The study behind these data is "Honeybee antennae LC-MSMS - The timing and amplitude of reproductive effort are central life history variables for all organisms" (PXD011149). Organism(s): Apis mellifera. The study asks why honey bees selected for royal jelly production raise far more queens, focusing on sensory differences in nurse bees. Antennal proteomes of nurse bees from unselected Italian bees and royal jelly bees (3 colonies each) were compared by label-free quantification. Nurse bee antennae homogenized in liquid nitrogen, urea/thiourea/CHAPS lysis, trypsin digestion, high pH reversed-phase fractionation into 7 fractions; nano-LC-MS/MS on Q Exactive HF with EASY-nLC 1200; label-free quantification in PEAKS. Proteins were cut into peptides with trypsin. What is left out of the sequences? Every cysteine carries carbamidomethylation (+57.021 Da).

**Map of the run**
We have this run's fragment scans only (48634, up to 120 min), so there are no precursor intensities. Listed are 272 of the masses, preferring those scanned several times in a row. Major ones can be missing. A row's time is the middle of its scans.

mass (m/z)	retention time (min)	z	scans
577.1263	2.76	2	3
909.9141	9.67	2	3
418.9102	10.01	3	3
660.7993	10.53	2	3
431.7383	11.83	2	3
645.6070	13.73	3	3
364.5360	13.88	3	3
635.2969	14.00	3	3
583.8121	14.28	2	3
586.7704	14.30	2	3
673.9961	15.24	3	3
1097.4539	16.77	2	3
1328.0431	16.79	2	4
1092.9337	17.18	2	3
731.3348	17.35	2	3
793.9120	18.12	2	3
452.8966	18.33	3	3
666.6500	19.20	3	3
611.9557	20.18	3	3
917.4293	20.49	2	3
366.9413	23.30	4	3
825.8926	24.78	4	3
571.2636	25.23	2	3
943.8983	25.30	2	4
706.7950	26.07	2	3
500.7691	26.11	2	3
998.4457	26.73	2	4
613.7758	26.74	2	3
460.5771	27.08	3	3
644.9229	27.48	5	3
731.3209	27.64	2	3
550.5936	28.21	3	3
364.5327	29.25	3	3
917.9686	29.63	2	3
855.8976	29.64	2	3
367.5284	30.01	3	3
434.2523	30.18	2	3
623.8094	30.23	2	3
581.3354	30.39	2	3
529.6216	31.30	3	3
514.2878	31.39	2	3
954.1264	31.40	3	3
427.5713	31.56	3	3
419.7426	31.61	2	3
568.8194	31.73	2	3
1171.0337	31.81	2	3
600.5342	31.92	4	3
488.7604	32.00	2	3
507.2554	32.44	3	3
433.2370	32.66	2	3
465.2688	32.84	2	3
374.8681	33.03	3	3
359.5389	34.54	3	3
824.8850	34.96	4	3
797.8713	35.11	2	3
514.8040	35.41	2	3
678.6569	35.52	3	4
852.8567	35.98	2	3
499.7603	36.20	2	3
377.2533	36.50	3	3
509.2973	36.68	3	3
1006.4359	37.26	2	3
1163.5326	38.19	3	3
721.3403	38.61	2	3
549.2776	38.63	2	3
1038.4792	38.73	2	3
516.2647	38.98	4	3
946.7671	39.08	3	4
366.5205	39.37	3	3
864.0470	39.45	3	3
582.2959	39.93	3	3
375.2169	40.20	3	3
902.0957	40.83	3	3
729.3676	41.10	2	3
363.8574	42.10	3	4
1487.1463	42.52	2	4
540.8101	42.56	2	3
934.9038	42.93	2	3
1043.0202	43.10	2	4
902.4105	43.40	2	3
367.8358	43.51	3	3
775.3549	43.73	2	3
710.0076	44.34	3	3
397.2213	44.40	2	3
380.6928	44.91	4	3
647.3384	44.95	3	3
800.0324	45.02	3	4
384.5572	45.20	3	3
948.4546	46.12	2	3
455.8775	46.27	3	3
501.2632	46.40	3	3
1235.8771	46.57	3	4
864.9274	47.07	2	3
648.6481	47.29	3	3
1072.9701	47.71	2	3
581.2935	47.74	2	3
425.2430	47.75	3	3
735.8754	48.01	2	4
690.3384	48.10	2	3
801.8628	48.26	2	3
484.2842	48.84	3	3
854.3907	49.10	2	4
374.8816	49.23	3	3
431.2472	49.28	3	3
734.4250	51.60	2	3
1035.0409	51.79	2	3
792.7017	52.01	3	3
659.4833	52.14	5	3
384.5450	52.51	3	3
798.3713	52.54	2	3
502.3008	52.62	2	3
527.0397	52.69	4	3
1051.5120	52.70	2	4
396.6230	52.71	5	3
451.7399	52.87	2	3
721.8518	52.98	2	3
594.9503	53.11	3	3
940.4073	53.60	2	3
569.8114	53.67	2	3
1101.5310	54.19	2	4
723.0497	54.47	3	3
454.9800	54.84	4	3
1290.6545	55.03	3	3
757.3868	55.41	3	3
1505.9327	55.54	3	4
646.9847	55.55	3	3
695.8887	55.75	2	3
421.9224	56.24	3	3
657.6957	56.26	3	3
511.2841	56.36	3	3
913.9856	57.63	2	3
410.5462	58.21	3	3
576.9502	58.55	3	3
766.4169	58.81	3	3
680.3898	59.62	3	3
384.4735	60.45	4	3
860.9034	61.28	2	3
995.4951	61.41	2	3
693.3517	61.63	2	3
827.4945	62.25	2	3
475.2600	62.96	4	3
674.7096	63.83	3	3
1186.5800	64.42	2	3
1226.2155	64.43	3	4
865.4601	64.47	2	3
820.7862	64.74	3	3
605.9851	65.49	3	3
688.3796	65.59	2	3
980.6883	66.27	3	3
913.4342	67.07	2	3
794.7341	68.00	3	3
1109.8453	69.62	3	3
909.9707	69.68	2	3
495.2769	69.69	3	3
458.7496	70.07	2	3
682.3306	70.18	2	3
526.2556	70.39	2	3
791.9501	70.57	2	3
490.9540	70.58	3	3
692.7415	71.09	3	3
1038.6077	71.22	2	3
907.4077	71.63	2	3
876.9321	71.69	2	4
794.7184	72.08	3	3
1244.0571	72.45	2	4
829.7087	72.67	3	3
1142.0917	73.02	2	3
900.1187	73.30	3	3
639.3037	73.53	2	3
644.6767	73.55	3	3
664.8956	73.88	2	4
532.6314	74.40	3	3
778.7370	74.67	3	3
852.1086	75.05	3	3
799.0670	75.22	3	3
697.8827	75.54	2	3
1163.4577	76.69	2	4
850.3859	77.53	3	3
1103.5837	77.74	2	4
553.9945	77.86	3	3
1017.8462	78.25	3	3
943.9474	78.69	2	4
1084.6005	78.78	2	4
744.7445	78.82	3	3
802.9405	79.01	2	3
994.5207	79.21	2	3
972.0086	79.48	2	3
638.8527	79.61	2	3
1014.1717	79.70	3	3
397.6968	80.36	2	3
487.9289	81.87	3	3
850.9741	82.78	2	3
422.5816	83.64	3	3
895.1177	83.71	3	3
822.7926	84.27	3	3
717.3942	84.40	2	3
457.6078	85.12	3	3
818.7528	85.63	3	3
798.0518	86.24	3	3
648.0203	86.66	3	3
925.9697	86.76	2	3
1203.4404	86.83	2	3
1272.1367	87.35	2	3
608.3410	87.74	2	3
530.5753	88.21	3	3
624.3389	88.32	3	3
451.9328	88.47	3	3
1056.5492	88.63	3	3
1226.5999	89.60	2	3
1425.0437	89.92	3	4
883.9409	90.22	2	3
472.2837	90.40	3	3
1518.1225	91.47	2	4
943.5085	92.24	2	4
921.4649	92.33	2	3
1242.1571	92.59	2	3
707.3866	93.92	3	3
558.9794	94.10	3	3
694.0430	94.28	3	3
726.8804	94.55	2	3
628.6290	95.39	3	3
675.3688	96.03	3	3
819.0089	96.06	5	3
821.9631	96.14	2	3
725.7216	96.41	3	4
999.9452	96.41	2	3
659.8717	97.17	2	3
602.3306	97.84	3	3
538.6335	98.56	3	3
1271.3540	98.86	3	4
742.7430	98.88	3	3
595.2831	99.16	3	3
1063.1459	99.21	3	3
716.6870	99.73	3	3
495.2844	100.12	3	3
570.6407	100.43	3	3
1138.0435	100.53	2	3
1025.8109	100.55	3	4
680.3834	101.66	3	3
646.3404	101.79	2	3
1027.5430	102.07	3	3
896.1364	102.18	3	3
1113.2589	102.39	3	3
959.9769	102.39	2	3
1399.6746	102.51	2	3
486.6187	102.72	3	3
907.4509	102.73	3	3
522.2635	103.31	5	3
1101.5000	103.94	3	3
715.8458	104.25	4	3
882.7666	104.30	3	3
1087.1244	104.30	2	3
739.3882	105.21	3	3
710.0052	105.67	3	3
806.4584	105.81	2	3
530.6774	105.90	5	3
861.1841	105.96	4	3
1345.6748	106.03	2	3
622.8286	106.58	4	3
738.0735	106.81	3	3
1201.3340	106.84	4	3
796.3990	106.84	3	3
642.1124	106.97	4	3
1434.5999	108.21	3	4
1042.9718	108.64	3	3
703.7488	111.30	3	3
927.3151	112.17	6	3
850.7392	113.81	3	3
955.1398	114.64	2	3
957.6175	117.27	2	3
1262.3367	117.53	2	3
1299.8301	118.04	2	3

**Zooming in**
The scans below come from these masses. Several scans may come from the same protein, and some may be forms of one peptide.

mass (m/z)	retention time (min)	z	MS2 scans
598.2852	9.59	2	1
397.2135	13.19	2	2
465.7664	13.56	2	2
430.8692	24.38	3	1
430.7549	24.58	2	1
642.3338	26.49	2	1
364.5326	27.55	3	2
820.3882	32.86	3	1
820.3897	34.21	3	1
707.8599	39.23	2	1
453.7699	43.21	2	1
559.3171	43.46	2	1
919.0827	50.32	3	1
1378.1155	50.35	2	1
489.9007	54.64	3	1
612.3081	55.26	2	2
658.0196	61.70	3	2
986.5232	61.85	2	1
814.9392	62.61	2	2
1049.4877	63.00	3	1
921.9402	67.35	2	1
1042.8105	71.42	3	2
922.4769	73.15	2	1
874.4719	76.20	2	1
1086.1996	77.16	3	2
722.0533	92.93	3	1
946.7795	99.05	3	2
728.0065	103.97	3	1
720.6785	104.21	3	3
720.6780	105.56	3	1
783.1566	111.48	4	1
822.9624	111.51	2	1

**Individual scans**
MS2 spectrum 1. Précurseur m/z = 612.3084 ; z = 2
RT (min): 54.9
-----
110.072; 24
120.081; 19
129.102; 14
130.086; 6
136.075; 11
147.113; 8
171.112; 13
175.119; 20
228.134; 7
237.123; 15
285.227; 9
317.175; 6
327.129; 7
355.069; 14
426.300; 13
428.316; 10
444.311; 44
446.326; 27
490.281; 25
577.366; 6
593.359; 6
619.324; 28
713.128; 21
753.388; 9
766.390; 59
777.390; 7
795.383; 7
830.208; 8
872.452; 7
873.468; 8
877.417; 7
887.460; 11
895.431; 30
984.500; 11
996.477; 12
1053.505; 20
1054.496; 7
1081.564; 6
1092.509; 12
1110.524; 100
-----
Peak annotations:
- 175.12: y1
- 490.28: y4
- 619.32: y5
- 766.39: y6
- 895.43: y7
- 996.48: y8
- 1053.51: y9
- 1110.52: y10
- 171.11: b2
- 228.13: b3
- 877.42: y7-H2O
- 1092.51: y10-H2O
- 120.08: F immonium
Likeliest peptide: IGGTEFEALMR, almost certain, 99%
Source protein: Uncharacterized protein LOC409713 isoform X1 (LOC409713, A0A7M7M1B6)

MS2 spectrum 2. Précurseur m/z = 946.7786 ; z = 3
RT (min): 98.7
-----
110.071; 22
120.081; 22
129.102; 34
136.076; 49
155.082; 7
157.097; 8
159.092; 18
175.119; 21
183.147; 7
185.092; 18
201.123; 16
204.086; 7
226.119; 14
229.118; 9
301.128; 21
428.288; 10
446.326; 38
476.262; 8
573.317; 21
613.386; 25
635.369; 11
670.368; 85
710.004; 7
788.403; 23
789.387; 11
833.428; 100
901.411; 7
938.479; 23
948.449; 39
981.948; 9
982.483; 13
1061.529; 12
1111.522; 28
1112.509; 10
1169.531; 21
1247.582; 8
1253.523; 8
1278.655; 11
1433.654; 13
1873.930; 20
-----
Peak annotations:
- 175.12: y1
- 476.26: y4
- 573.32: y5
- 670.37: y6
- 833.43: y7
- 948.45: y8
- 1061.53: y9
- 1247.58: y11
- 1111.52: y18²⁺
- 229.12: b2
- 201.12: a2
- 120.08: F immonium
- 136.08: Y immonium
- 159.09: W immonium
Likeliest peptide: LDTTADFICRPDWGEIDYPPPFGR, highly likely, 90%
Source protein: ATP-citrate synthase (550686, A0A7M7GSA8)

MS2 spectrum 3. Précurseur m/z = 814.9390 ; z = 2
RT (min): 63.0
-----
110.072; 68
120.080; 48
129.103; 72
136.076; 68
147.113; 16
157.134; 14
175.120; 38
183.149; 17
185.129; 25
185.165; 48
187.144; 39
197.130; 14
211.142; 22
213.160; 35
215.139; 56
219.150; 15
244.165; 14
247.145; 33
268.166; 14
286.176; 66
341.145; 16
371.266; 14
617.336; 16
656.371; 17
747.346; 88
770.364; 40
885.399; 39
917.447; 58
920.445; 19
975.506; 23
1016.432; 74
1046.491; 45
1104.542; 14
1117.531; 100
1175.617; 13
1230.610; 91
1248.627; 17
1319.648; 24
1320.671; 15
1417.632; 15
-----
Peak annotations:
- 175.12: y1
- 747.35: y6
- 917.45: y8
- 1046.49: y9
- 1117.53: y10
- 1230.61: y11
- 215.14: b2
- 286.18: b3
- 197.13: b2-H2O
- 268.17: b3-H2O
- 187.14: a2
- 157.13: int. IA-CO
- 183.15: int. IP-CO
- 185.13: int. IA
- 211.14: int. IP
- 341.15: int. PEN
Likeliest peptide: TIAIIAEGIPENMTR, almost certain, 99%
Source protein: ATP-citrate synthase (550686, A0A7M7GSA8)

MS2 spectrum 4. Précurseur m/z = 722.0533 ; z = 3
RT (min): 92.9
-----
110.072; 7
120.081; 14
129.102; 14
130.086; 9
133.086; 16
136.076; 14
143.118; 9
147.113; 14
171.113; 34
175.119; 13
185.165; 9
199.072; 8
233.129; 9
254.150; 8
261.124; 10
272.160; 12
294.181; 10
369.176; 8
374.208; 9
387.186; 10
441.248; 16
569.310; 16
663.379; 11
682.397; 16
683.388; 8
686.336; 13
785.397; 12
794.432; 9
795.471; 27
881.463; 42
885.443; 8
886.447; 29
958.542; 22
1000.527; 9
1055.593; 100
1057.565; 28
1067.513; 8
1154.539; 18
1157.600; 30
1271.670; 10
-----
Peak annotations:
- 147.11: y1
- 794.43: y7
- 881.46: y8
- 441.25: y8²⁺
- 129.10: y1-H2O
- 130.09: y1-NH3
- 136.08: Y immonium
Likeliest peptide: VDSQELSGIQLLSATAYQLK, about even, 60%; or anything else, about even, 40%
Source protein: UNC93-like protein (413134, A0A7M7R9D2), if the peptide is right

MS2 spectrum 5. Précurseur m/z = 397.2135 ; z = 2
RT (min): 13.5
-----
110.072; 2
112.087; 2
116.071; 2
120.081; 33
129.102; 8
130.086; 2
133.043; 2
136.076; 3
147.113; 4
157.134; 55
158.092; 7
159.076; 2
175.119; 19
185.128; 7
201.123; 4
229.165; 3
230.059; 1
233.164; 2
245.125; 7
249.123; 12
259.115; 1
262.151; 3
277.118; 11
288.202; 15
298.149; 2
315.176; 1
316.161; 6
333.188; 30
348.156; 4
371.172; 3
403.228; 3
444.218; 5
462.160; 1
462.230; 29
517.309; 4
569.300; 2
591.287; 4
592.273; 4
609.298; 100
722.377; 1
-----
Peak annotations:
- 175.12: y1
- 262.15: y2
- 333.19: y3
- 462.23: y4
- 609.30: y5
- 722.38: y6
- 185.13: b2
- 158.09: y1-NH3
- 245.13: y2-NH3
- 315.18: y3-H2O
- 316.16: y3-NH3
- 444.22: y4-H2O
- 591.29: y5-H2O
- 592.27: y5-NH3
- 157.13: a2
- 159.08: int. AS
- 249.12: int. FE-CO
- 277.12: int. FE
- 348.16: int. FEA
- 112.09: R-NH3 immonium
- 120.08: F immonium
Likeliest peptide: AIFEASR, almost certain, 99%
Source protein: Uncharacterized protein LOC409713 isoform X1 (LOC409713, A0A7M7M1B6)

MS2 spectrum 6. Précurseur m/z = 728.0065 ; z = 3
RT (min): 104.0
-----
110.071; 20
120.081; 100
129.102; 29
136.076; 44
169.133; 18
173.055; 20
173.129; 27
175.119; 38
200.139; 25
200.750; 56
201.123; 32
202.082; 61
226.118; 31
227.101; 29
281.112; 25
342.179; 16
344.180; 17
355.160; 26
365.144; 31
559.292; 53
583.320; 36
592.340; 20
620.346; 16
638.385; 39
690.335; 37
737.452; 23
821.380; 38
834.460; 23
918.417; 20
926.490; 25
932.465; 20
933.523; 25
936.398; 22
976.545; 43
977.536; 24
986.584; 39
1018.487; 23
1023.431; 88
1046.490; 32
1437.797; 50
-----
Peak annotations:
- 175.12: y1
- 559.29: y6
- 690.34: y7
- 821.38: y8
- 936.40: y9
- 1023.43: y10
- 918.42: b10
- 1046.49: b11
- 1018.49: a11
- 226.12: int. AGP
Likeliest peptide: DGAGPSGLLQQISDMMGAQGAR, carrying a sodium ion in place of a proton (+21.982 Da) at an undetermined site, about even, 40%; or anything else, about even, 60%
Source protein: Uncharacterized protein LOC409713 isoform X1 (LOC409713, A0A7M7M1B6), if the peptide is right

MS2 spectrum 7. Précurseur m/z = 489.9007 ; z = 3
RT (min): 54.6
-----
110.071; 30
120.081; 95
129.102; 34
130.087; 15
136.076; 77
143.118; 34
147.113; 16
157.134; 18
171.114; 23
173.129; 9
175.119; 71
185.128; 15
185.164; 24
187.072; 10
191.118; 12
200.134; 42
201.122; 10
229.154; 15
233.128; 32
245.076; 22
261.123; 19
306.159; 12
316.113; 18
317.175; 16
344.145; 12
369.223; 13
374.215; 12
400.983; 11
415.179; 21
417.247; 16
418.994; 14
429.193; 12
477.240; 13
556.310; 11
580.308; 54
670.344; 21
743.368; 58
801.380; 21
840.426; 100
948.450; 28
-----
Peak annotations:
- 175.12: y1
- 306.16: y2
- 670.34: y5
- 801.38: y6
- 948.45: y7
- 261.12: b2
- 233.13: a2
- 110.07: H immonium
- 120.08: F immonium
- 136.08: Y immonium
Likeliest peptide: YPGTTFMNHIMR, almost certain, 99%
Source protein: ATP-citrate synthase (550686, A0A7M7GSA8)
Apparently also in the isolation window: IADEVVPYYLER/3 at m/z 489.59, with b2 185.13, y3 417.25, y4 580.31, y5 743.37, y6 840.43

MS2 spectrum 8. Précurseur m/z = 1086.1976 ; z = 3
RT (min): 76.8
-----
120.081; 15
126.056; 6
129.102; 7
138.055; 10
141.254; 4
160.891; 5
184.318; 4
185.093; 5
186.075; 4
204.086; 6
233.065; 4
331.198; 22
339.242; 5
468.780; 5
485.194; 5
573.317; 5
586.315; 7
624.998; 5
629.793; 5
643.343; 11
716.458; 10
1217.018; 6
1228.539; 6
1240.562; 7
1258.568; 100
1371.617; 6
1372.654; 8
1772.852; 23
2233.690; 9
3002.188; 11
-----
Peak annotations:
- 331.20: y3
- 586.32: y6
- 643.34: y7
- 1258.57: y13
- 629.79: y13²⁺
- 339.24: b3
- 1772.85: b16
- 129.10: y1-H2O
- 1240.56: y13-H2O
- 185.09: int. PS
- 120.08: F immonium
Likeliest peptide: KPIPDPEAQEFSTANFLLPSGQDMGPSAPSK, about even, 60%; or anything else, about even, 40%
Source protein: ATP-citrate synthase (550686, A0A7M7GSA8), if the peptide is right

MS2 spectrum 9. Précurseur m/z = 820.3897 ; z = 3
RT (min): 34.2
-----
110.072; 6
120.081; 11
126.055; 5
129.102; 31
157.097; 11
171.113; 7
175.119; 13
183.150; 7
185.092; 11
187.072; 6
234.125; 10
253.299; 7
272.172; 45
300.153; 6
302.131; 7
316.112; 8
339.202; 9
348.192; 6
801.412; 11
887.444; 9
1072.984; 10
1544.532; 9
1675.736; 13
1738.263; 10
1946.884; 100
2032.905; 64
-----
Peak annotations:
- 175.12: y1
- 272.17: y2
- 1946.88: y17
- 185.09: b2
- 1072.98: y19-NH3²⁺
- 157.10: a2
- 339.20: int. PIQ
Likeliest peptide: SPIQSPVSVTSETEEESRDEPR, about even, 60%; or anything else, about even, 40%
Source protein: Uncharacterized protein LOC409713 isoform X1 (LOC409713, A0A7M7M1B6), if the peptide is right

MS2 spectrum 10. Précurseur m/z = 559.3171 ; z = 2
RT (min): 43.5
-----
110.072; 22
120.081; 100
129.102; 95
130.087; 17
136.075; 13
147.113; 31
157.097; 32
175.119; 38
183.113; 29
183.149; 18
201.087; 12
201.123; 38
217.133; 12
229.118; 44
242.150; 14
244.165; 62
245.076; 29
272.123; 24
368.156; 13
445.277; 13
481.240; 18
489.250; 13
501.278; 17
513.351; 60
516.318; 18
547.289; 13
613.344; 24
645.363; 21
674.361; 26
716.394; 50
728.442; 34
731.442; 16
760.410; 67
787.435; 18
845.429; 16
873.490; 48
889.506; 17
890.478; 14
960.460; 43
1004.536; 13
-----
Peak annotations:
- 147.11: y1
- 244.17: y2
- 731.44: y6
- 889.51: y8
- 1004.54: y9
- 229.12: b2
- 129.10: y1-H2O
- 130.09: y1-NH3
- 201.12: a2
- 120.08: F immonium
Likeliest peptide: IDSALQFVPK, almost certain, 99%
Source protein: Uncharacterized protein LOC409713 isoform X1 (LOC409713, A0A7M7M1B6)

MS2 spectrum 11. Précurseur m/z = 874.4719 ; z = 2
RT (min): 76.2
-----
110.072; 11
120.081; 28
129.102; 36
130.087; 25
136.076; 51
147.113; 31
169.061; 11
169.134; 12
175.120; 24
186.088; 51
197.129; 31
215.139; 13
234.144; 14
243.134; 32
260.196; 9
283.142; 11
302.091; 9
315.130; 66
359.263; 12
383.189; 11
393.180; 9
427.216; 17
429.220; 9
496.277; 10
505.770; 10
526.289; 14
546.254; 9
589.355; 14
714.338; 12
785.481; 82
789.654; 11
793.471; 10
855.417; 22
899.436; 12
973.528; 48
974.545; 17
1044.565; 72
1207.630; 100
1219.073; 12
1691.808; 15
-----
Peak annotations:
- 147.11: y1
- 260.20: y2
- 359.26: y3
- 589.36: y5
- 785.48: y7
- 973.53: y9
- 1044.57: y10
- 1207.63: y11
- 186.09: b2
- 315.13: b3
- 129.10: y1-H2O
- 130.09: y1-NH3
- 169.06: b2-NH3
- 169.13: int. PV-CO
- 197.13: int. PV
- 215.14: int. EL-CO
- 243.13: int. EL
- 427.22: int. PVTE
- 526.29: int. PVTEV
- 136.08: Y immonium
Likeliest peptide: GQELLYAGMPVTEVLK, almost certain, 99%
Source protein: ATP-citrate synthase (550686, A0A7M7GSA8)

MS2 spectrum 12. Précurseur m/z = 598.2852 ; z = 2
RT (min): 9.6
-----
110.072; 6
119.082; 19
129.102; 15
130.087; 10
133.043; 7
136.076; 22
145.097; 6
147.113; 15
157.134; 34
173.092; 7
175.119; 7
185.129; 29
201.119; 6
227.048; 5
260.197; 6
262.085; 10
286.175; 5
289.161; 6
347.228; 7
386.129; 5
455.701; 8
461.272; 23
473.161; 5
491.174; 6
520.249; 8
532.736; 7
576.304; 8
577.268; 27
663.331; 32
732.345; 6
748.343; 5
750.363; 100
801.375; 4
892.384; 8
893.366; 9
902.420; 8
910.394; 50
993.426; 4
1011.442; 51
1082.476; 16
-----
Peak annotations:
- 147.11: y1
- 260.20: y2
- 347.23: y3
- 461.27: y4
- 576.30: y5
- 663.33: y6
- 750.36: y7
- 910.39: y8
- 455.70: y8²⁺
- 1011.44: y9
- 1082.48: y10
- 185.13: b2
- 286.18: b3
- 129.10: y1-H2O
- 130.09: y1-NH3
- 732.35: y7-H2O
- 892.38: y8-H2O
- 893.37: y8-NH3
- 993.43: y9-H2O
- 532.74: y10-H2O²⁺
- 157.13: a2
- 145.10: int. AT-CO
- 173.09: int. AT
- 262.09: int. TC
- 133.04: C(cam) immonium
Likeliest peptide: LATCSSDNSIK, almost certain, 99%
Source protein: Protein SEC13 homolog (410030, A0A7M7GVY5)

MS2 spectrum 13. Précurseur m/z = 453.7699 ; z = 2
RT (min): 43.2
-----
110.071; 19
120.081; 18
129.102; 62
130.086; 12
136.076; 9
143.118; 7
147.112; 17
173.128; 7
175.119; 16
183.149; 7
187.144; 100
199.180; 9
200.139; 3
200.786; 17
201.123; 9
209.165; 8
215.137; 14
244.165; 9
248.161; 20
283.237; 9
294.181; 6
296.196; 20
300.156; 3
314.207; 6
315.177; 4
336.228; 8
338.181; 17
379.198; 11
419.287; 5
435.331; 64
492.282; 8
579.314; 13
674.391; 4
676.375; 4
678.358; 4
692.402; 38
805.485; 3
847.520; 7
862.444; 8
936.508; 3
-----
Peak annotations:
- 147.11: y1
- 248.16: y2
- 379.20: y3
- 492.28: y4
- 579.31: y5
- 692.40: y6
- 805.49: y7
- 215.14: b2
- 129.10: y1-H2O
- 130.09: y1-NH3
- 674.39: y6-H2O
- 187.14: a2
- 296.20: int. ILS-H2O
- 314.21: int. ILS
Likeliest peptide: TILSLMTK, almost certain, 99%
Source protein: ATP-citrate synthase (550686, A0A7M7GSA8)

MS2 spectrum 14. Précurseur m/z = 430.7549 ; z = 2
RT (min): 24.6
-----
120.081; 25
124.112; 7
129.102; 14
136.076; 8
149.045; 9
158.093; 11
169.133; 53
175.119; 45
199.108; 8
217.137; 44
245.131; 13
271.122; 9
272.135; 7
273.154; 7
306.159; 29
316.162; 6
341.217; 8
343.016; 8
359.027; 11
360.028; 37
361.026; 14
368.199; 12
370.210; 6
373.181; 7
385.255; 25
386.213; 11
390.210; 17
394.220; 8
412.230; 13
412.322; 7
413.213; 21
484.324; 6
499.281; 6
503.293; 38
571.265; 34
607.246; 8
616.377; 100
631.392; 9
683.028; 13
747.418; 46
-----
Peak annotations:
- 175.12: y1
- 390.21: y3
- 503.29: y4
- 616.38: y5
- 747.42: y6
- 245.13: b2
- 158.09: y1-NH3
- 272.14: y2-NH3
- 373.18: y3-NH3
- 217.14: a2
Likeliest peptide: IMLLTNR, almost certain, 99%
Source protein: Uncharacterized protein LOC409713 isoform X1 (LOC409713, A0A7M7M1B6)

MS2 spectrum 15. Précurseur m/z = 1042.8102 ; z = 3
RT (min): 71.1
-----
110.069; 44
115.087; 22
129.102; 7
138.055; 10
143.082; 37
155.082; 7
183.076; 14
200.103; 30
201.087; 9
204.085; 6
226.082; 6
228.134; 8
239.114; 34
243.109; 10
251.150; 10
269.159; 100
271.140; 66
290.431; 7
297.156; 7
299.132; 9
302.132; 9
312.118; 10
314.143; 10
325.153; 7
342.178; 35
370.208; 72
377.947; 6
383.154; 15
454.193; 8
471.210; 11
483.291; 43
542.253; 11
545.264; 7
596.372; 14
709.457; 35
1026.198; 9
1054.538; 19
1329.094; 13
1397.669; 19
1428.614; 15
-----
Peak annotations:
- 269.16: y2
- 370.21: y3
- 483.29: y4
- 596.37: y5
- 709.46: y6
- 1054.54: y9
- 1397.67: y12
- 143.08: b2
- 271.14: b3
- 342.18: b4
- 542.25: b6
- 251.15: y2-H2O
- 325.15: b4-NH3
- 454.19: b5-NH3
- 115.09: a2
- 183.08: int. AE-H2O
- 200.10: int. AQ
- 201.09: int. AE
- 228.13: int. QV
- 239.11: int. TH
- 243.11: int. NQ
- 314.14: int. ANQ
- 110.07: H immonium
Likeliest peptide: AAQAEANQVEETDDEKDDIDDDIIITHL, highly likely, 90%
Source protein: UNC93-like protein (413134, A0A7M7R9D2)

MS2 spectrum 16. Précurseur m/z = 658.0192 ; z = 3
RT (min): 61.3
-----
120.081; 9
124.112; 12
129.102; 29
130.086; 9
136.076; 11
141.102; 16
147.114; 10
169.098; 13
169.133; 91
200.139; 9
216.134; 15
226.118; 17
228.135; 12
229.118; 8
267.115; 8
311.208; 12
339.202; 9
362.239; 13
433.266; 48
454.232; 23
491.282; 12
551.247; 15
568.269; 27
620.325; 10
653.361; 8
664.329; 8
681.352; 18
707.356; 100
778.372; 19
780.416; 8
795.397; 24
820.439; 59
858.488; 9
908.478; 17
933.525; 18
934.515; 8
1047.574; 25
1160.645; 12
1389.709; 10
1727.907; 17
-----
Peak annotations:
- 147.11: y1
- 362.24: y3
- 491.28: y4
- 620.33: y5
- 707.36: y6
- 820.44: y7
- 933.53: y8
- 1047.57: y9
- 1160.65: y10
- 1389.71: y12
- 780.42: y14²⁺
- 1727.91: y16
- 129.10: y1-H2O
- 130.09: y1-NH3
- 226.12: int. PAG
- 339.20: int. PAGL
- 568.27: int. PAGLDN
Likeliest peptide: LMPAGLDNLNLISEESKK, almost certain, 99%
Source protein: Uncharacterized protein LOC409713 isoform X1 (LOC409713, A0A7M7M1B6)

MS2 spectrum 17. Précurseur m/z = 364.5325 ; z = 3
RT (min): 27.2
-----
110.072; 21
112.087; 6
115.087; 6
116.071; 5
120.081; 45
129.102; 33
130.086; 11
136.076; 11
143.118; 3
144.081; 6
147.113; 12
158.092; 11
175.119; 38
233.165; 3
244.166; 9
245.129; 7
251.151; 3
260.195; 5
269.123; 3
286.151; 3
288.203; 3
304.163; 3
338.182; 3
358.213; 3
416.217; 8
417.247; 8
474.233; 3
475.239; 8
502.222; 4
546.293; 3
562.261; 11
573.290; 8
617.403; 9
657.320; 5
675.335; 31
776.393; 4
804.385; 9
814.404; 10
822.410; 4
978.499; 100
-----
Peak annotations:
- 175.12: y1
- 304.16: y2
- 417.25: y3
- 416.22: y6²⁺
- 978.50: y7
- 546.29: b4
- 675.34: b5
- 338.18: b5²⁺
- 158.09: y1-NH3
- 286.15: y2-H2O
- 657.32: y5-H2O
- 814.40: y6-NH3
- 233.17: a2
- 562.26: int. FREE
- 112.09: R-NH3 immonium
- 120.08: F immonium
Likeliest peptide: LFREELER, almost certain, 99%
Source protein: Uncharacterized protein LOC409713 isoform X1 (LOC409713, A0A7M7M1B6)

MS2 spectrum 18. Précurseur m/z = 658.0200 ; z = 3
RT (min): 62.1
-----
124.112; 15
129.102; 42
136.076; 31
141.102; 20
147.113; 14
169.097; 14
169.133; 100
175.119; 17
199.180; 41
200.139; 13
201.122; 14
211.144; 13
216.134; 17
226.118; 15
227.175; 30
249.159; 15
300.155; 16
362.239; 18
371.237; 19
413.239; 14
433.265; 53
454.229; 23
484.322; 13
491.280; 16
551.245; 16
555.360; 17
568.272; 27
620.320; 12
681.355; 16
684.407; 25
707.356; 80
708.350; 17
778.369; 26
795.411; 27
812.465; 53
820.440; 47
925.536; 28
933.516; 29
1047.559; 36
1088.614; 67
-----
Same precursor as scan 16. Recurring here: that scan's y1, y3, y4, y5, y6, y7, y8 and y9.
Peak annotations:
- 147.11: y1
- 362.24: y3
- 491.28: y4
- 620.32: y5
- 707.36: y6
- 820.44: y7
- 933.52: y8
- 1047.56: y9
- 129.10: y1-H2O
- 226.12: int. PAG
- 454.23: int. PAGLD
- 568.27: int. PAGLDN
Likeliest peptide: LMPAGLDNLNLISEESKK, highly likely, 90%
Source protein: Uncharacterized protein LOC409713 isoform X1 (LOC409713, A0A7M7M1B6)

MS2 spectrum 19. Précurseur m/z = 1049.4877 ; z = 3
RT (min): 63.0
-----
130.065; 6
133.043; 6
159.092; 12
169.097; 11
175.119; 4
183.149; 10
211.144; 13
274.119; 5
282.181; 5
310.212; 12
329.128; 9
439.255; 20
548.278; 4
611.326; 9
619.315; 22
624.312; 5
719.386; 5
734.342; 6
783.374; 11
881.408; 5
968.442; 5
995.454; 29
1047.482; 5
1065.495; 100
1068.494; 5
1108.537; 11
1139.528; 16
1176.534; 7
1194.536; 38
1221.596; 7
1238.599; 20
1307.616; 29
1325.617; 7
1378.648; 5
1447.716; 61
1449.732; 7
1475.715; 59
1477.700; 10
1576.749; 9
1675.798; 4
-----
Peak annotations:
- 175.12: y1
- 548.28: y5
- 619.32: y6
- 734.34: y7
- 881.41: y8
- 968.44: y9
- 1065.50: y10
- 1194.54: y11
- 1307.62: y12
- 1378.65: y13
- 1475.72: y14
- 624.31: b6
- 1068.49: b10
- 1139.53: b11
- 1238.60: b12
- 1325.62: b13
- 1047.48: y10-H2O
- 1176.53: y11-H2O
- 995.45: y18-H2O²⁺
- 719.39: b7-H2O
- 169.10: int. PA
- 274.12: int. SW
- 282.18: int. PAI
- 329.13: int. CPA
- 133.04: C(cam) immonium
- 159.09: W immonium
Likeliest peptide: ITNAHSIGCNAVSWCPAIEPSFDASGTQR, almost certain, 99%
Source protein: Protein SEC13 homolog (410030, A0A7M7GVY5)

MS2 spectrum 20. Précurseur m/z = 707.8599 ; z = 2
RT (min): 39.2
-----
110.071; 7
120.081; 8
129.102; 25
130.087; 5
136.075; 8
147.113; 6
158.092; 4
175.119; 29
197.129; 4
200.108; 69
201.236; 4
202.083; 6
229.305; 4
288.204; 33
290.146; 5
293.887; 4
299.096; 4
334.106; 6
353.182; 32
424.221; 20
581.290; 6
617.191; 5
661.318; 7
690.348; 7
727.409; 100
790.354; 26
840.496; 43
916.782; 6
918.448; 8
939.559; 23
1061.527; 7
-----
Peak annotations:
- 175.12: y1
- 288.20: y2
- 727.41: y6
- 840.50: y7
- 939.56: y8
- 202.08: b2
- 158.09: y1-NH3
- 299.10: b3-NH3
Likeliest peptide: NSNCVLPINDIR, almost certain, 99%
Source protein: Uncharacterized protein LOC409713 isoform X1 (LOC409713, A0A7M7M1B6)

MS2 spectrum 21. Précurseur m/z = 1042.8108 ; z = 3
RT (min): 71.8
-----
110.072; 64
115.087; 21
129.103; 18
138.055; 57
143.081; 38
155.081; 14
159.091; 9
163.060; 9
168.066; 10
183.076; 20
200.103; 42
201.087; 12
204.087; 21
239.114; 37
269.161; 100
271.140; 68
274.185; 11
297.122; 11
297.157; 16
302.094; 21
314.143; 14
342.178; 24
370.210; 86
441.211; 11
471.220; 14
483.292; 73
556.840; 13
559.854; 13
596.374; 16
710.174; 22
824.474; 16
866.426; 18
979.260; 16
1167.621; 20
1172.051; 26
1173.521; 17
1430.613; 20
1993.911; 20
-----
Same precursor as scan 15. Recurring here: that scan's b2, b3, b4, y2, y3, y4 and y5.
Peak annotations:
- 269.16: y2
- 370.21: y3
- 483.29: y4
- 596.37: y5
- 1167.62: y10
- 1172.05: y20²⁺
- 143.08: b2
- 271.14: b3
- 342.18: b4
- 471.22: b5
- 115.09: a2
- 183.08: int. AE-H2O
- 200.10: int. AQ
- 201.09: int. AE
- 239.11: int. TH
- 110.07: H immonium
Likeliest peptide: AAQAEANQVEETDDEKDDIDDDIIITHL, highly likely, 90%
Source protein: UNC93-like protein (413134, A0A7M7R9D2)

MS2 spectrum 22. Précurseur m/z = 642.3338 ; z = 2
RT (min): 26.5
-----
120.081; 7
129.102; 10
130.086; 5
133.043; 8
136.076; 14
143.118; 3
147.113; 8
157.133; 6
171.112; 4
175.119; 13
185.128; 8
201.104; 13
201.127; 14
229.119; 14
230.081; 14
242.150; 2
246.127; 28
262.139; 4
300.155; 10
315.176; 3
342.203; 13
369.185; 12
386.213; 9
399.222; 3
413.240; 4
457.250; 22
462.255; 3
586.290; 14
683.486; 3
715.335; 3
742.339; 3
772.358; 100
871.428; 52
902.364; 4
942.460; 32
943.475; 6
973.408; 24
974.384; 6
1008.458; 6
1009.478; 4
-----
Peak annotations:
- 175.12: y1
- 386.21: y3
- 457.25: y4
- 586.29: y5
- 715.34: y6
- 772.36: y7
- 871.43: y8
- 942.46: y9
- 229.12: b2
- 342.20: b3
- 413.24: b4
- 369.19: y3-NH3
- 201.13: a2
- 143.12: int. AV-CO
- 157.13: int. IA-CO
- 171.11: int. AV
- 185.13: int. IA
- 300.16: int. DIA
- 399.22: int. DIAV
Likeliest peptide: LDIAVGEEAPNR, almost certain, 99%
Source protein: ATP-citrate synthase (550686, A0A7M7GSA8)

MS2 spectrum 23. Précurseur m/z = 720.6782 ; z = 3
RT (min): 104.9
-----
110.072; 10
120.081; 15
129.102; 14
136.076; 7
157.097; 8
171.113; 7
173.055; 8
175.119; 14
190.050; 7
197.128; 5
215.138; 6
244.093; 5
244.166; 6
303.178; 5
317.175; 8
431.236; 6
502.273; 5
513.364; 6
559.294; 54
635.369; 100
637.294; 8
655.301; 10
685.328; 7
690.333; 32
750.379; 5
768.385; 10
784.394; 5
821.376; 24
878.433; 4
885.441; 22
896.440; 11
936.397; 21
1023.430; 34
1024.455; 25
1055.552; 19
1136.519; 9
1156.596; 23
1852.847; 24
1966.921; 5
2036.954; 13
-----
Peak annotations:
- 175.12: y1
- 303.18: y3
- 431.24: y4
- 502.27: y5
- 559.29: y6
- 690.33: y7
- 821.38: y8
- 936.40: y9
- 1023.43: y10
- 1136.52: y11
- 173.06: b2
- 244.09: b3
- 655.30: b8
- 768.39: b9
- 896.44: b10
- 637.29: b8-H2O
- 750.38: b9-H2O
- 878.43: b10-H2O
- 171.11: int. GL
Likeliest peptide: DGAGPSGLLQQISDMMGAQGAR, almost certain, 99%
Source protein: Uncharacterized protein LOC409713 isoform X1 (LOC409713, A0A7M7M1B6)

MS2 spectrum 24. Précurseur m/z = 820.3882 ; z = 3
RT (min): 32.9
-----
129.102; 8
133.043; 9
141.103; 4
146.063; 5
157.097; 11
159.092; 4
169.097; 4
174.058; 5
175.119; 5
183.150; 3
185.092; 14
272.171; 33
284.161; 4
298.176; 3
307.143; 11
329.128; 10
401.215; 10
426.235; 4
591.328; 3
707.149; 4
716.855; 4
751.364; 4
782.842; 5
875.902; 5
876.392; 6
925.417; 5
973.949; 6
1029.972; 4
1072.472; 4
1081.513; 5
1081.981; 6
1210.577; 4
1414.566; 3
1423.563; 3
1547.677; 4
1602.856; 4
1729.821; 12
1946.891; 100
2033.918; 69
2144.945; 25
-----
Peak annotations:
- 175.12: y1
- 272.17: y2
- 401.22: y3
- 782.84: y13²⁺
- 925.42: y16²⁺
- 1946.89: y17
- 973.95: y17²⁺
- 2033.92: y18
- 185.09: b2
- 298.18: b3
- 426.24: b4
- 1029.97: b19²⁺
- 2144.95: y19-NH3
- 157.10: a2
- 284.16: int. SPV
Likeliest peptide: SPIQSPVSVTSETEEESRDEPR, highly likely, 90%
Source protein: Uncharacterized protein LOC409713 isoform X1 (LOC409713, A0A7M7M1B6)

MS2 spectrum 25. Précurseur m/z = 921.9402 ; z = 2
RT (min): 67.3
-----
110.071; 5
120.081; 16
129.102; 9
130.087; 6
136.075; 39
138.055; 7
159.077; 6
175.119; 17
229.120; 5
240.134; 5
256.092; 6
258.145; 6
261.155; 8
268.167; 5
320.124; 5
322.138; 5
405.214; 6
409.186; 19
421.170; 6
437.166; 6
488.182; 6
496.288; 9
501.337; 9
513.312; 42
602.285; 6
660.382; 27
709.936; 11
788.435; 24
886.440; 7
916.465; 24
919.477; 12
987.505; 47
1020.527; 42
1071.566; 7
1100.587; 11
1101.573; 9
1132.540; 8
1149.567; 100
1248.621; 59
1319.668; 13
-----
Peak annotations:
- 175.12: y1
- 513.31: y4
- 660.38: y5
- 788.44: y6
- 919.48: y7
- 1020.53: y8
- 1149.57: y9
- 1248.62: y10
- 1319.67: y11
- 159.08: b2
- 322.14: b3
- 437.17: b4
- 496.29: y4-NH3
- 1132.54: y9-NH3
- 229.12: int. VE
- 240.13: int. SAV-H2O
- 258.15: int. SAV
- 120.08: F immonium
- 136.08: Y immonium
Likeliest peptide: SAYDSAVETMQFPQIR, almost certain, 99%
Source protein: ATP-citrate synthase (550686, A0A7M7GSA8)

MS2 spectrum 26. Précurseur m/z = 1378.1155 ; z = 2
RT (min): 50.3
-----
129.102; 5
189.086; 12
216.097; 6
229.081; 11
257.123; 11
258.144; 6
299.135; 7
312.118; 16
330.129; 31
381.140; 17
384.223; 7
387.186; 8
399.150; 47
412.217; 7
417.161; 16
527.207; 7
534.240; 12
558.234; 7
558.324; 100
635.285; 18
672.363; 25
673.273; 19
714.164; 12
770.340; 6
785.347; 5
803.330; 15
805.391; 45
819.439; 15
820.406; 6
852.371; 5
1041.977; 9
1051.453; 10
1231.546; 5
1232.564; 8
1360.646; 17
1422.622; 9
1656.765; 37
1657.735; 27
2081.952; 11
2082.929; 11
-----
Peak annotations:
- 534.24: y4
- 635.29: y5
- 805.39: y7
- 1051.45: y9
- 1422.62: y13
- 1656.77: y15
- 2082.93: y19
- 1041.98: y19²⁺
- 229.08: b2
- 330.13: b3
- 417.16: b4
- 673.27: b6
- 770.34: b7
- 129.10: y1-H2O
- 258.14: y2-H2O
- 387.19: y3-H2O
- 312.12: b3-H2O
- 399.15: b4-H2O
- 527.21: b5-H2O
- 1231.55: b23-H2O²⁺
- 189.09: int. TS
- 216.10: int. SQ
- 257.12: int. QQ
Likeliest peptide: (+42.01)-ADTSQQPLSEPHTNGVMDGLTEEEK, highly likely, 90%
Source protein: Uncharacterized protein LOC409713 isoform X1 (LOC409713, A0A7M7M1B6)

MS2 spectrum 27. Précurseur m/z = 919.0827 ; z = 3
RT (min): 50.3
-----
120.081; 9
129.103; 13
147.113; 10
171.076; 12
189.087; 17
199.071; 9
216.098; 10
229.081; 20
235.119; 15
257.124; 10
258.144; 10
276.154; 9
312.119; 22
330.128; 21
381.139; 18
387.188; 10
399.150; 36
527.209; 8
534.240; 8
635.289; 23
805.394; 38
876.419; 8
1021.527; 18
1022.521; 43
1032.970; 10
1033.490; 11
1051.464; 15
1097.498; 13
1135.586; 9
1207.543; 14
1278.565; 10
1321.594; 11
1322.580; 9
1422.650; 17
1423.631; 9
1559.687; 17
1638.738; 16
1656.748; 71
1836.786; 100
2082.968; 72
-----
Same neutral mass as scan 26, in a different charge state and at about the same time. Recurring here: that scan's b3, y4, y5, y7, y9, y13, y15 and y19.
Peak annotations:
- 147.11: y1
- 276.15: y2
- 534.24: y4
- 635.29: y5
- 805.39: y7
- 1051.46: y9
- 1207.54: y11
- 1321.59: y12
- 1422.65: y13
- 1559.69: y14
- 1656.75: y15
- 2082.97: y19
- 229.08: b2
- 330.13: b3
- 129.10: y1-H2O
- 258.14: y2-H2O
- 387.19: y3-H2O
- 1638.74: y15-H2O
- 1032.97: y19-H2O²⁺
- 1097.50: y20-NH3²⁺
- 312.12: b3-H2O
- 399.15: b4-H2O
- 527.21: b5-H2O
- 171.08: int. TS-H2O
- 189.09: int. TS
- 216.10: int. SQ
- 235.12: int. PH
- 257.12: int. QQ
Likeliest peptide: (+42.01)-ADTSQQPLSEPHTNGVMDGLTEEEK, almost certain, 99%
Source protein: Uncharacterized protein LOC409713 isoform X1 (LOC409713, A0A7M7M1B6)

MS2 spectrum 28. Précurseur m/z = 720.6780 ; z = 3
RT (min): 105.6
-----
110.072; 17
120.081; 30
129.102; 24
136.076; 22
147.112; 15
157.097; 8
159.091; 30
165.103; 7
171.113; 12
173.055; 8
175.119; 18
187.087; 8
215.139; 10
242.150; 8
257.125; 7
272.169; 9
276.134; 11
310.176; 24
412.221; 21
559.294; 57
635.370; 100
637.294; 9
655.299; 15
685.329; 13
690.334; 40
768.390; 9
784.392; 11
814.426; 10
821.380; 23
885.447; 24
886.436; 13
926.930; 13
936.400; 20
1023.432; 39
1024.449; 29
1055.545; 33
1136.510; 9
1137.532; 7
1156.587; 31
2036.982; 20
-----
The same precursor as scan 23. Shared peaks include that scan's b9, y1, y6, y7, y8, y9, y10 and y11.
Peak annotations:
- 175.12: y1
- 559.29: y6
- 690.33: y7
- 821.38: y8
- 936.40: y9
- 1023.43: y10
- 1136.51: y11
- 173.06: b2
- 655.30: b8
- 768.39: b9
- 637.29: b8-H2O
- 257.13: int. GAQ
Likeliest peptide: DGAGPSGLLQQISDMMGAQGAR, highly likely, 90%
Source protein: Uncharacterized protein LOC409713 isoform X1 (LOC409713, A0A7M7M1B6)

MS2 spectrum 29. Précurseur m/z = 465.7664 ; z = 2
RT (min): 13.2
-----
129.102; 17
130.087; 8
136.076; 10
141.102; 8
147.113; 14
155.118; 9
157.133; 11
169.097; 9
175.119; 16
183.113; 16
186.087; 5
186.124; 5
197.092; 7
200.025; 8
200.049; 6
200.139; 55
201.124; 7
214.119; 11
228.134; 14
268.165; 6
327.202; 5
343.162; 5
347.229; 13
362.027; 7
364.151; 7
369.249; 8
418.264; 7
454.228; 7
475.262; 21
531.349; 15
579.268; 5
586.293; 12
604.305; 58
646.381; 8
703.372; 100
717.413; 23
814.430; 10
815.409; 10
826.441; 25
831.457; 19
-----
Peak annotations:
- 147.11: y1
- 347.23: y3
- 418.26: y4
- 531.35: y5
- 646.38: y6
- 717.41: y7
- 831.46: y8
- 214.12: b2
- 129.10: y1-H2O
- 130.09: y1-NH3
- 201.12: y4-NH3²⁺
- 814.43: y8-NH3
- 197.09: b2-NH3
- 186.12: a2
Likeliest peptide: VNADLATVK, almost certain, 99%
Source protein: ATP-citrate synthase (550686, A0A7M7GSA8)
Apparently also in the isolation window: NLVENVSR/2 at m/z 465.75, with y1 175.12, b2 228.13, b3 327.20, y4 475.26, y5 604.31, y6 703.37

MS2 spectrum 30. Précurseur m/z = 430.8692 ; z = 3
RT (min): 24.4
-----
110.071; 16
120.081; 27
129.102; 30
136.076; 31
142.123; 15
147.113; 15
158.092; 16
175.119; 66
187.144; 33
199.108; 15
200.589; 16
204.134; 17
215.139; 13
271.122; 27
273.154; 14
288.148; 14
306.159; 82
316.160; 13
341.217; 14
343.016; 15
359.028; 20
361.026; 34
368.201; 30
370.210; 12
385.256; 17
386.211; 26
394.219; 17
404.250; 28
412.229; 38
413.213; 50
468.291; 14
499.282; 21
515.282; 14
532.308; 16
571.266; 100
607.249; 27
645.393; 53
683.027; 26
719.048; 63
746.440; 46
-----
Peak annotations:
- 175.12: y1
- 306.16: y2
- 607.25: y5
- 288.15: b2
- 571.27: b5
- 158.09: y1-NH3
- 271.12: b2-NH3
Likeliest peptide: MRPADIDADMR, almost certain, 99%
Source protein: Uncharacterized protein LOC409713 isoform X1 (LOC409713, A0A7M7M1B6)
Apparently also in the isolation window: LTLQSLGK/2 at m/z 430.27, with y1 147.11, y2 204.13, b2 215.14, y4 404.25, y5 532.31, y6 645.39, y7 746.44

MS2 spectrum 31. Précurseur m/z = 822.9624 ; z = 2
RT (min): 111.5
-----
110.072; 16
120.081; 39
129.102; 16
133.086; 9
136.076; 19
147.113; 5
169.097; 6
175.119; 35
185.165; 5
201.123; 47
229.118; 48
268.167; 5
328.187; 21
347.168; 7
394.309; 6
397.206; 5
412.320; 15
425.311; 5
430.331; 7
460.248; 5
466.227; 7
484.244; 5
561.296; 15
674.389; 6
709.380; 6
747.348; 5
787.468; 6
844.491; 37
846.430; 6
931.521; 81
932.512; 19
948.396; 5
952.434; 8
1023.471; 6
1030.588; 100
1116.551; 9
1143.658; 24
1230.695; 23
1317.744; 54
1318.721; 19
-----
Peak annotations:
- 175.12: y1
- 347.17: y3
- 460.25: y4
- 561.30: y5
- 674.39: y6
- 787.47: y7
- 844.49: y8
- 931.52: y9
- 1030.59: y10
- 1230.70: y12
- 1317.74: y13
- 229.12: b2
- 328.19: b3
- 397.21: b4-H2O
- 484.24: b5-H2O
- 201.12: a2
Likeliest peptide: DLVSSLVSGLLTIGDR, almost certain, 99%
Source protein: ATP-citrate synthase (550686, A0A7M7GSA8)

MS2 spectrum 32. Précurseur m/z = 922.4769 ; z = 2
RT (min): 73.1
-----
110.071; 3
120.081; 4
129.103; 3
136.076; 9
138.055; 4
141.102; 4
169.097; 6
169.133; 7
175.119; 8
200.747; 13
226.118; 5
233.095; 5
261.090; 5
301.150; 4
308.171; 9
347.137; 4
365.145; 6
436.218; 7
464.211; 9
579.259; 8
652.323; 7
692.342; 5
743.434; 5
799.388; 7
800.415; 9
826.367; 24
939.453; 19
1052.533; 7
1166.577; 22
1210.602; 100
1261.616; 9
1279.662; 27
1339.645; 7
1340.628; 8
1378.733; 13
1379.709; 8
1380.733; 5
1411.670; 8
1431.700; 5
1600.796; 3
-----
Against scan 16, the neutral mass is about 128.10 Da lighter. Moved by the same mass: scan 16's y6 to 579.26 (y5 here), y7 to 692.34 (y6 here), y12 to 1261.62 (y11 here).
Peak annotations:
- 579.26: y5
- 692.34: y6
- 1261.62: y11
- 800.42: y15²⁺
- 129.10: y1-H2O
Likeliest peptide: LMPAGLDNLNLISEESK, highly likely, 90%
Source protein: Uncharacterized protein LOC409713 isoform X1 (LOC409713, A0A7M7M1B6)

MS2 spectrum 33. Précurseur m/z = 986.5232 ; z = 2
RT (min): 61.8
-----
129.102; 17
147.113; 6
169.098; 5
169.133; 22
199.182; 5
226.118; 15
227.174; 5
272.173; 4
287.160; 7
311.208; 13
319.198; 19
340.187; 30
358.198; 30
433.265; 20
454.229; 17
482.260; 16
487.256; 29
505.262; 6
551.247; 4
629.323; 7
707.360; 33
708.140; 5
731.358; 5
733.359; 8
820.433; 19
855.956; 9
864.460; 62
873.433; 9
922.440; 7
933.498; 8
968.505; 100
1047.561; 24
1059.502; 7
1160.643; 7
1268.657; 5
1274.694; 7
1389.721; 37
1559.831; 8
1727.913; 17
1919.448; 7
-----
The same neutral mass as scan 16, at another charge. Shared peaks include that scan's y1, y6, y7, y9, y10, y12 and y16.
Peak annotations:
- 147.11: y1
- 707.36: y6
- 820.43: y7
- 1047.56: y9
- 1160.64: y10
- 1274.69: y11
- 1389.72: y12
- 1559.83: y14
- 1727.91: y16
- 864.46: y16²⁺
- 129.10: y1-H2O
- 855.96: y16-NH3²⁺
- 226.12: int. PAG
- 454.23: int. PAGLD
Likeliest peptide: LMPAGLDNLNLISEESKK, almost certain, 99%
Source protein: Uncharacterized protein LOC409713 isoform X1 (LOC409713, A0A7M7M1B6)

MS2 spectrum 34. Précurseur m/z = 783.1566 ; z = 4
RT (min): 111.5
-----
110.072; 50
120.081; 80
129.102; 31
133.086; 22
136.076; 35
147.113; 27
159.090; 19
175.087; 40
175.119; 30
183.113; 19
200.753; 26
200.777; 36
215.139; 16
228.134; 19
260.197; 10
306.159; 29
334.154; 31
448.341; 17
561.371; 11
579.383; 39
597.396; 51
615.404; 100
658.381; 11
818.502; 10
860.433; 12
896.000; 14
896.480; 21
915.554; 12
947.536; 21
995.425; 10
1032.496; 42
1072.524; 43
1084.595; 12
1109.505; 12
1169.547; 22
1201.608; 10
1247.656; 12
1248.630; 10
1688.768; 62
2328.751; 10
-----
Peak annotations:
- 147.11: y1
- 260.20: y2
- 818.50: y8
- 947.54: y9
- 1084.60: y10
- 1247.66: y11
- 896.00: y16²⁺
- 228.13: b2
- 129.10: y1-H2O
- 995.43: b8-NH3
- 110.07: H immonium
- 120.08: F immonium
- 136.08: Y immonium
Likeliest peptide: LNQDQEHFLVNPYGLLYHEVTASSLIK with an M+1 precursor, more likely than not, 80%; or LNQDQEHFLVN(+0.98)PYGLLYHEVTASSLIK, less likely, 5%; or anything else, less likely, 15%
The 1 Da shift has two readings: isotope or deamidation.
Source protein: Uncharacterized protein LOC409713 isoform X1 (LOC409713, A0A7M7M1B6)

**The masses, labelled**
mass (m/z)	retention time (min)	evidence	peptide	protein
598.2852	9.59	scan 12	LATCSSDNSIK	Protein SEC13 homolog (A0A7M7GVY5)
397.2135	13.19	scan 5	AIFEASR	Uncharacterized protein LOC409713 isoform X1 (A0A7M7M1B6)
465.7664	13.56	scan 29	VNADLATVK	ATP-citrate synthase (A0A7M7GSA8)
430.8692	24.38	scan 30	MRPADIDADMR	Uncharacterized protein LOC409713 isoform X1 (A0A7M7M1B6)
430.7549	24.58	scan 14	IMLLTNR	Uncharacterized protein LOC409713 isoform X1 (A0A7M7M1B6)
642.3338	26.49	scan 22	LDIAVGEEAPNR	ATP-citrate synthase (A0A7M7GSA8)
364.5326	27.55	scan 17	LFREELER	Uncharacterized protein LOC409713 isoform X1 (A0A7M7M1B6)
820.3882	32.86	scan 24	SPIQSPVSVTSETEEESRDEPR	Uncharacterized protein LOC409713 isoform X1 (A0A7M7M1B6)
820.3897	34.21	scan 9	SPIQSPVSVTSETEEESRDEPR (uncertain)	Uncharacterized protein LOC409713 isoform X1 (A0A7M7M1B6), if the peptide is right
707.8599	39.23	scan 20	NSNCVLPINDIR	Uncharacterized protein LOC409713 isoform X1 (A0A7M7M1B6)
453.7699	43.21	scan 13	TILSLMTK	ATP-citrate synthase (A0A7M7GSA8)
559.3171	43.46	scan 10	IDSALQFVPK	Uncharacterized protein LOC409713 isoform X1 (A0A7M7M1B6)
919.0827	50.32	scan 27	(+42.01)-ADTSQQPLSEPHTNGVMDGLTEEEK	Uncharacterized protein LOC409713 isoform X1 (A0A7M7M1B6)
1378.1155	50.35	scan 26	(+42.01)-ADTSQQPLSEPHTNGVMDGLTEEEK	Uncharacterized protein LOC409713 isoform X1 (A0A7M7M1B6)
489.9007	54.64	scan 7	YPGTTFMNHIMR	ATP-citrate synthase (A0A7M7GSA8)
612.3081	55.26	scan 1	IGGTEFEALMR	Uncharacterized protein LOC409713 isoform X1 (A0A7M7M1B6)
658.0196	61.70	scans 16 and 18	LMPAGLDNLNLISEESKK	Uncharacterized protein LOC409713 isoform X1 (A0A7M7M1B6)
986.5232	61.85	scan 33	LMPAGLDNLNLISEESKK	Uncharacterized protein LOC409713 isoform X1 (A0A7M7M1B6)
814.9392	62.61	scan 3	TIAIIAEGIPENMTR	ATP-citrate synthase (A0A7M7GSA8)
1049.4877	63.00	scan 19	ITNAHSIGCNAVSWCPAIEPSFDASGTQR	Protein SEC13 homolog (A0A7M7GVY5)
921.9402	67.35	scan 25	SAYDSAVETMQFPQIR	ATP-citrate synthase (A0A7M7GSA8)
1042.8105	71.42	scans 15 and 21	AAQAEANQVEETDDEKDDIDDDIIITHL	UNC93-like protein (A0A7M7R9D2)
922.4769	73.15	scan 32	LMPAGLDNLNLISEESK	Uncharacterized protein LOC409713 isoform X1 (A0A7M7M1B6)
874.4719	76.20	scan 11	GQELLYAGMPVTEVLK	ATP-citrate synthase (A0A7M7GSA8)
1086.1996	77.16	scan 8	KPIPDPEAQEFSTANFLLPSGQDMGPSAPSK (uncertain)	ATP-citrate synthase (A0A7M7GSA8), if the peptide is right
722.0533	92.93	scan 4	VDSQELSGIQLLSATAYQLK (uncertain)	UNC93-like protein (A0A7M7R9D2), if the peptide is right
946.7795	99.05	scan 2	LDTTADFICRPDWGEIDYPPPFGR	ATP-citrate synthase (A0A7M7GSA8)
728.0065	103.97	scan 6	DGAGPSGLLQQISDMMGAQGAR with a sodium ion in place of a proton (+21.982 Da) (unlocalised) (only a guess)	Uncharacterized protein LOC409713 isoform X1 (A0A7M7M1B6), if the peptide is right
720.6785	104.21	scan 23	DGAGPSGLLQQISDMMGAQGAR	Uncharacterized protein LOC409713 isoform X1 (A0A7M7M1B6)
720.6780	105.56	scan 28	DGAGPSGLLQQISDMMGAQGAR	Uncharacterized protein LOC409713 isoform X1 (A0A7M7M1B6)
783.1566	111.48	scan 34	LNQDQEHFLVNPYGLLYHEVTASSLIK with an M+1 precursor (uncertain)	Uncharacterized protein LOC409713 isoform X1 (A0A7M7M1B6)
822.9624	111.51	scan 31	DLVSSLVSGLLTIGDR	ATP-citrate synthase (A0A7M7GSA8)

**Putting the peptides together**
- Scans 1, 5, 10, 14, 16, 17, 18, 20, 23, 24, 26, 27, 28, 30, 32, 33 and 34: 13 peptides of Uncharacterized protein LOC409713 isoform X1 (LOC409713, A0A7M7M1B6). These scans cover residues 2-26, 29-39, 55-62, 70-91, 99-110, 152-178, 275-281, 310-334, 361-371, 477-486 and 623-644 of its 1325 residues. Scans 6 and 9 may belong here too.
- Scans 2, 3, 7, 11, 13, 22, 25, 29 and 31: 9 peptides of ATP-citrate synthase (550686, A0A7M7GSA8). These scans cover residues 73-81, 151-162, 221-244, 322-329, 563-593, 678-689, 835-850 and 905-920 of its 1086 residues. Scan 8 may belong here too.
- Scans 12 and 19: 2 peptides of Protein SEC13 homolog (410030, A0A7M7GVY5). These scans cover residues 28-38 and 143-171 of its 311 residues.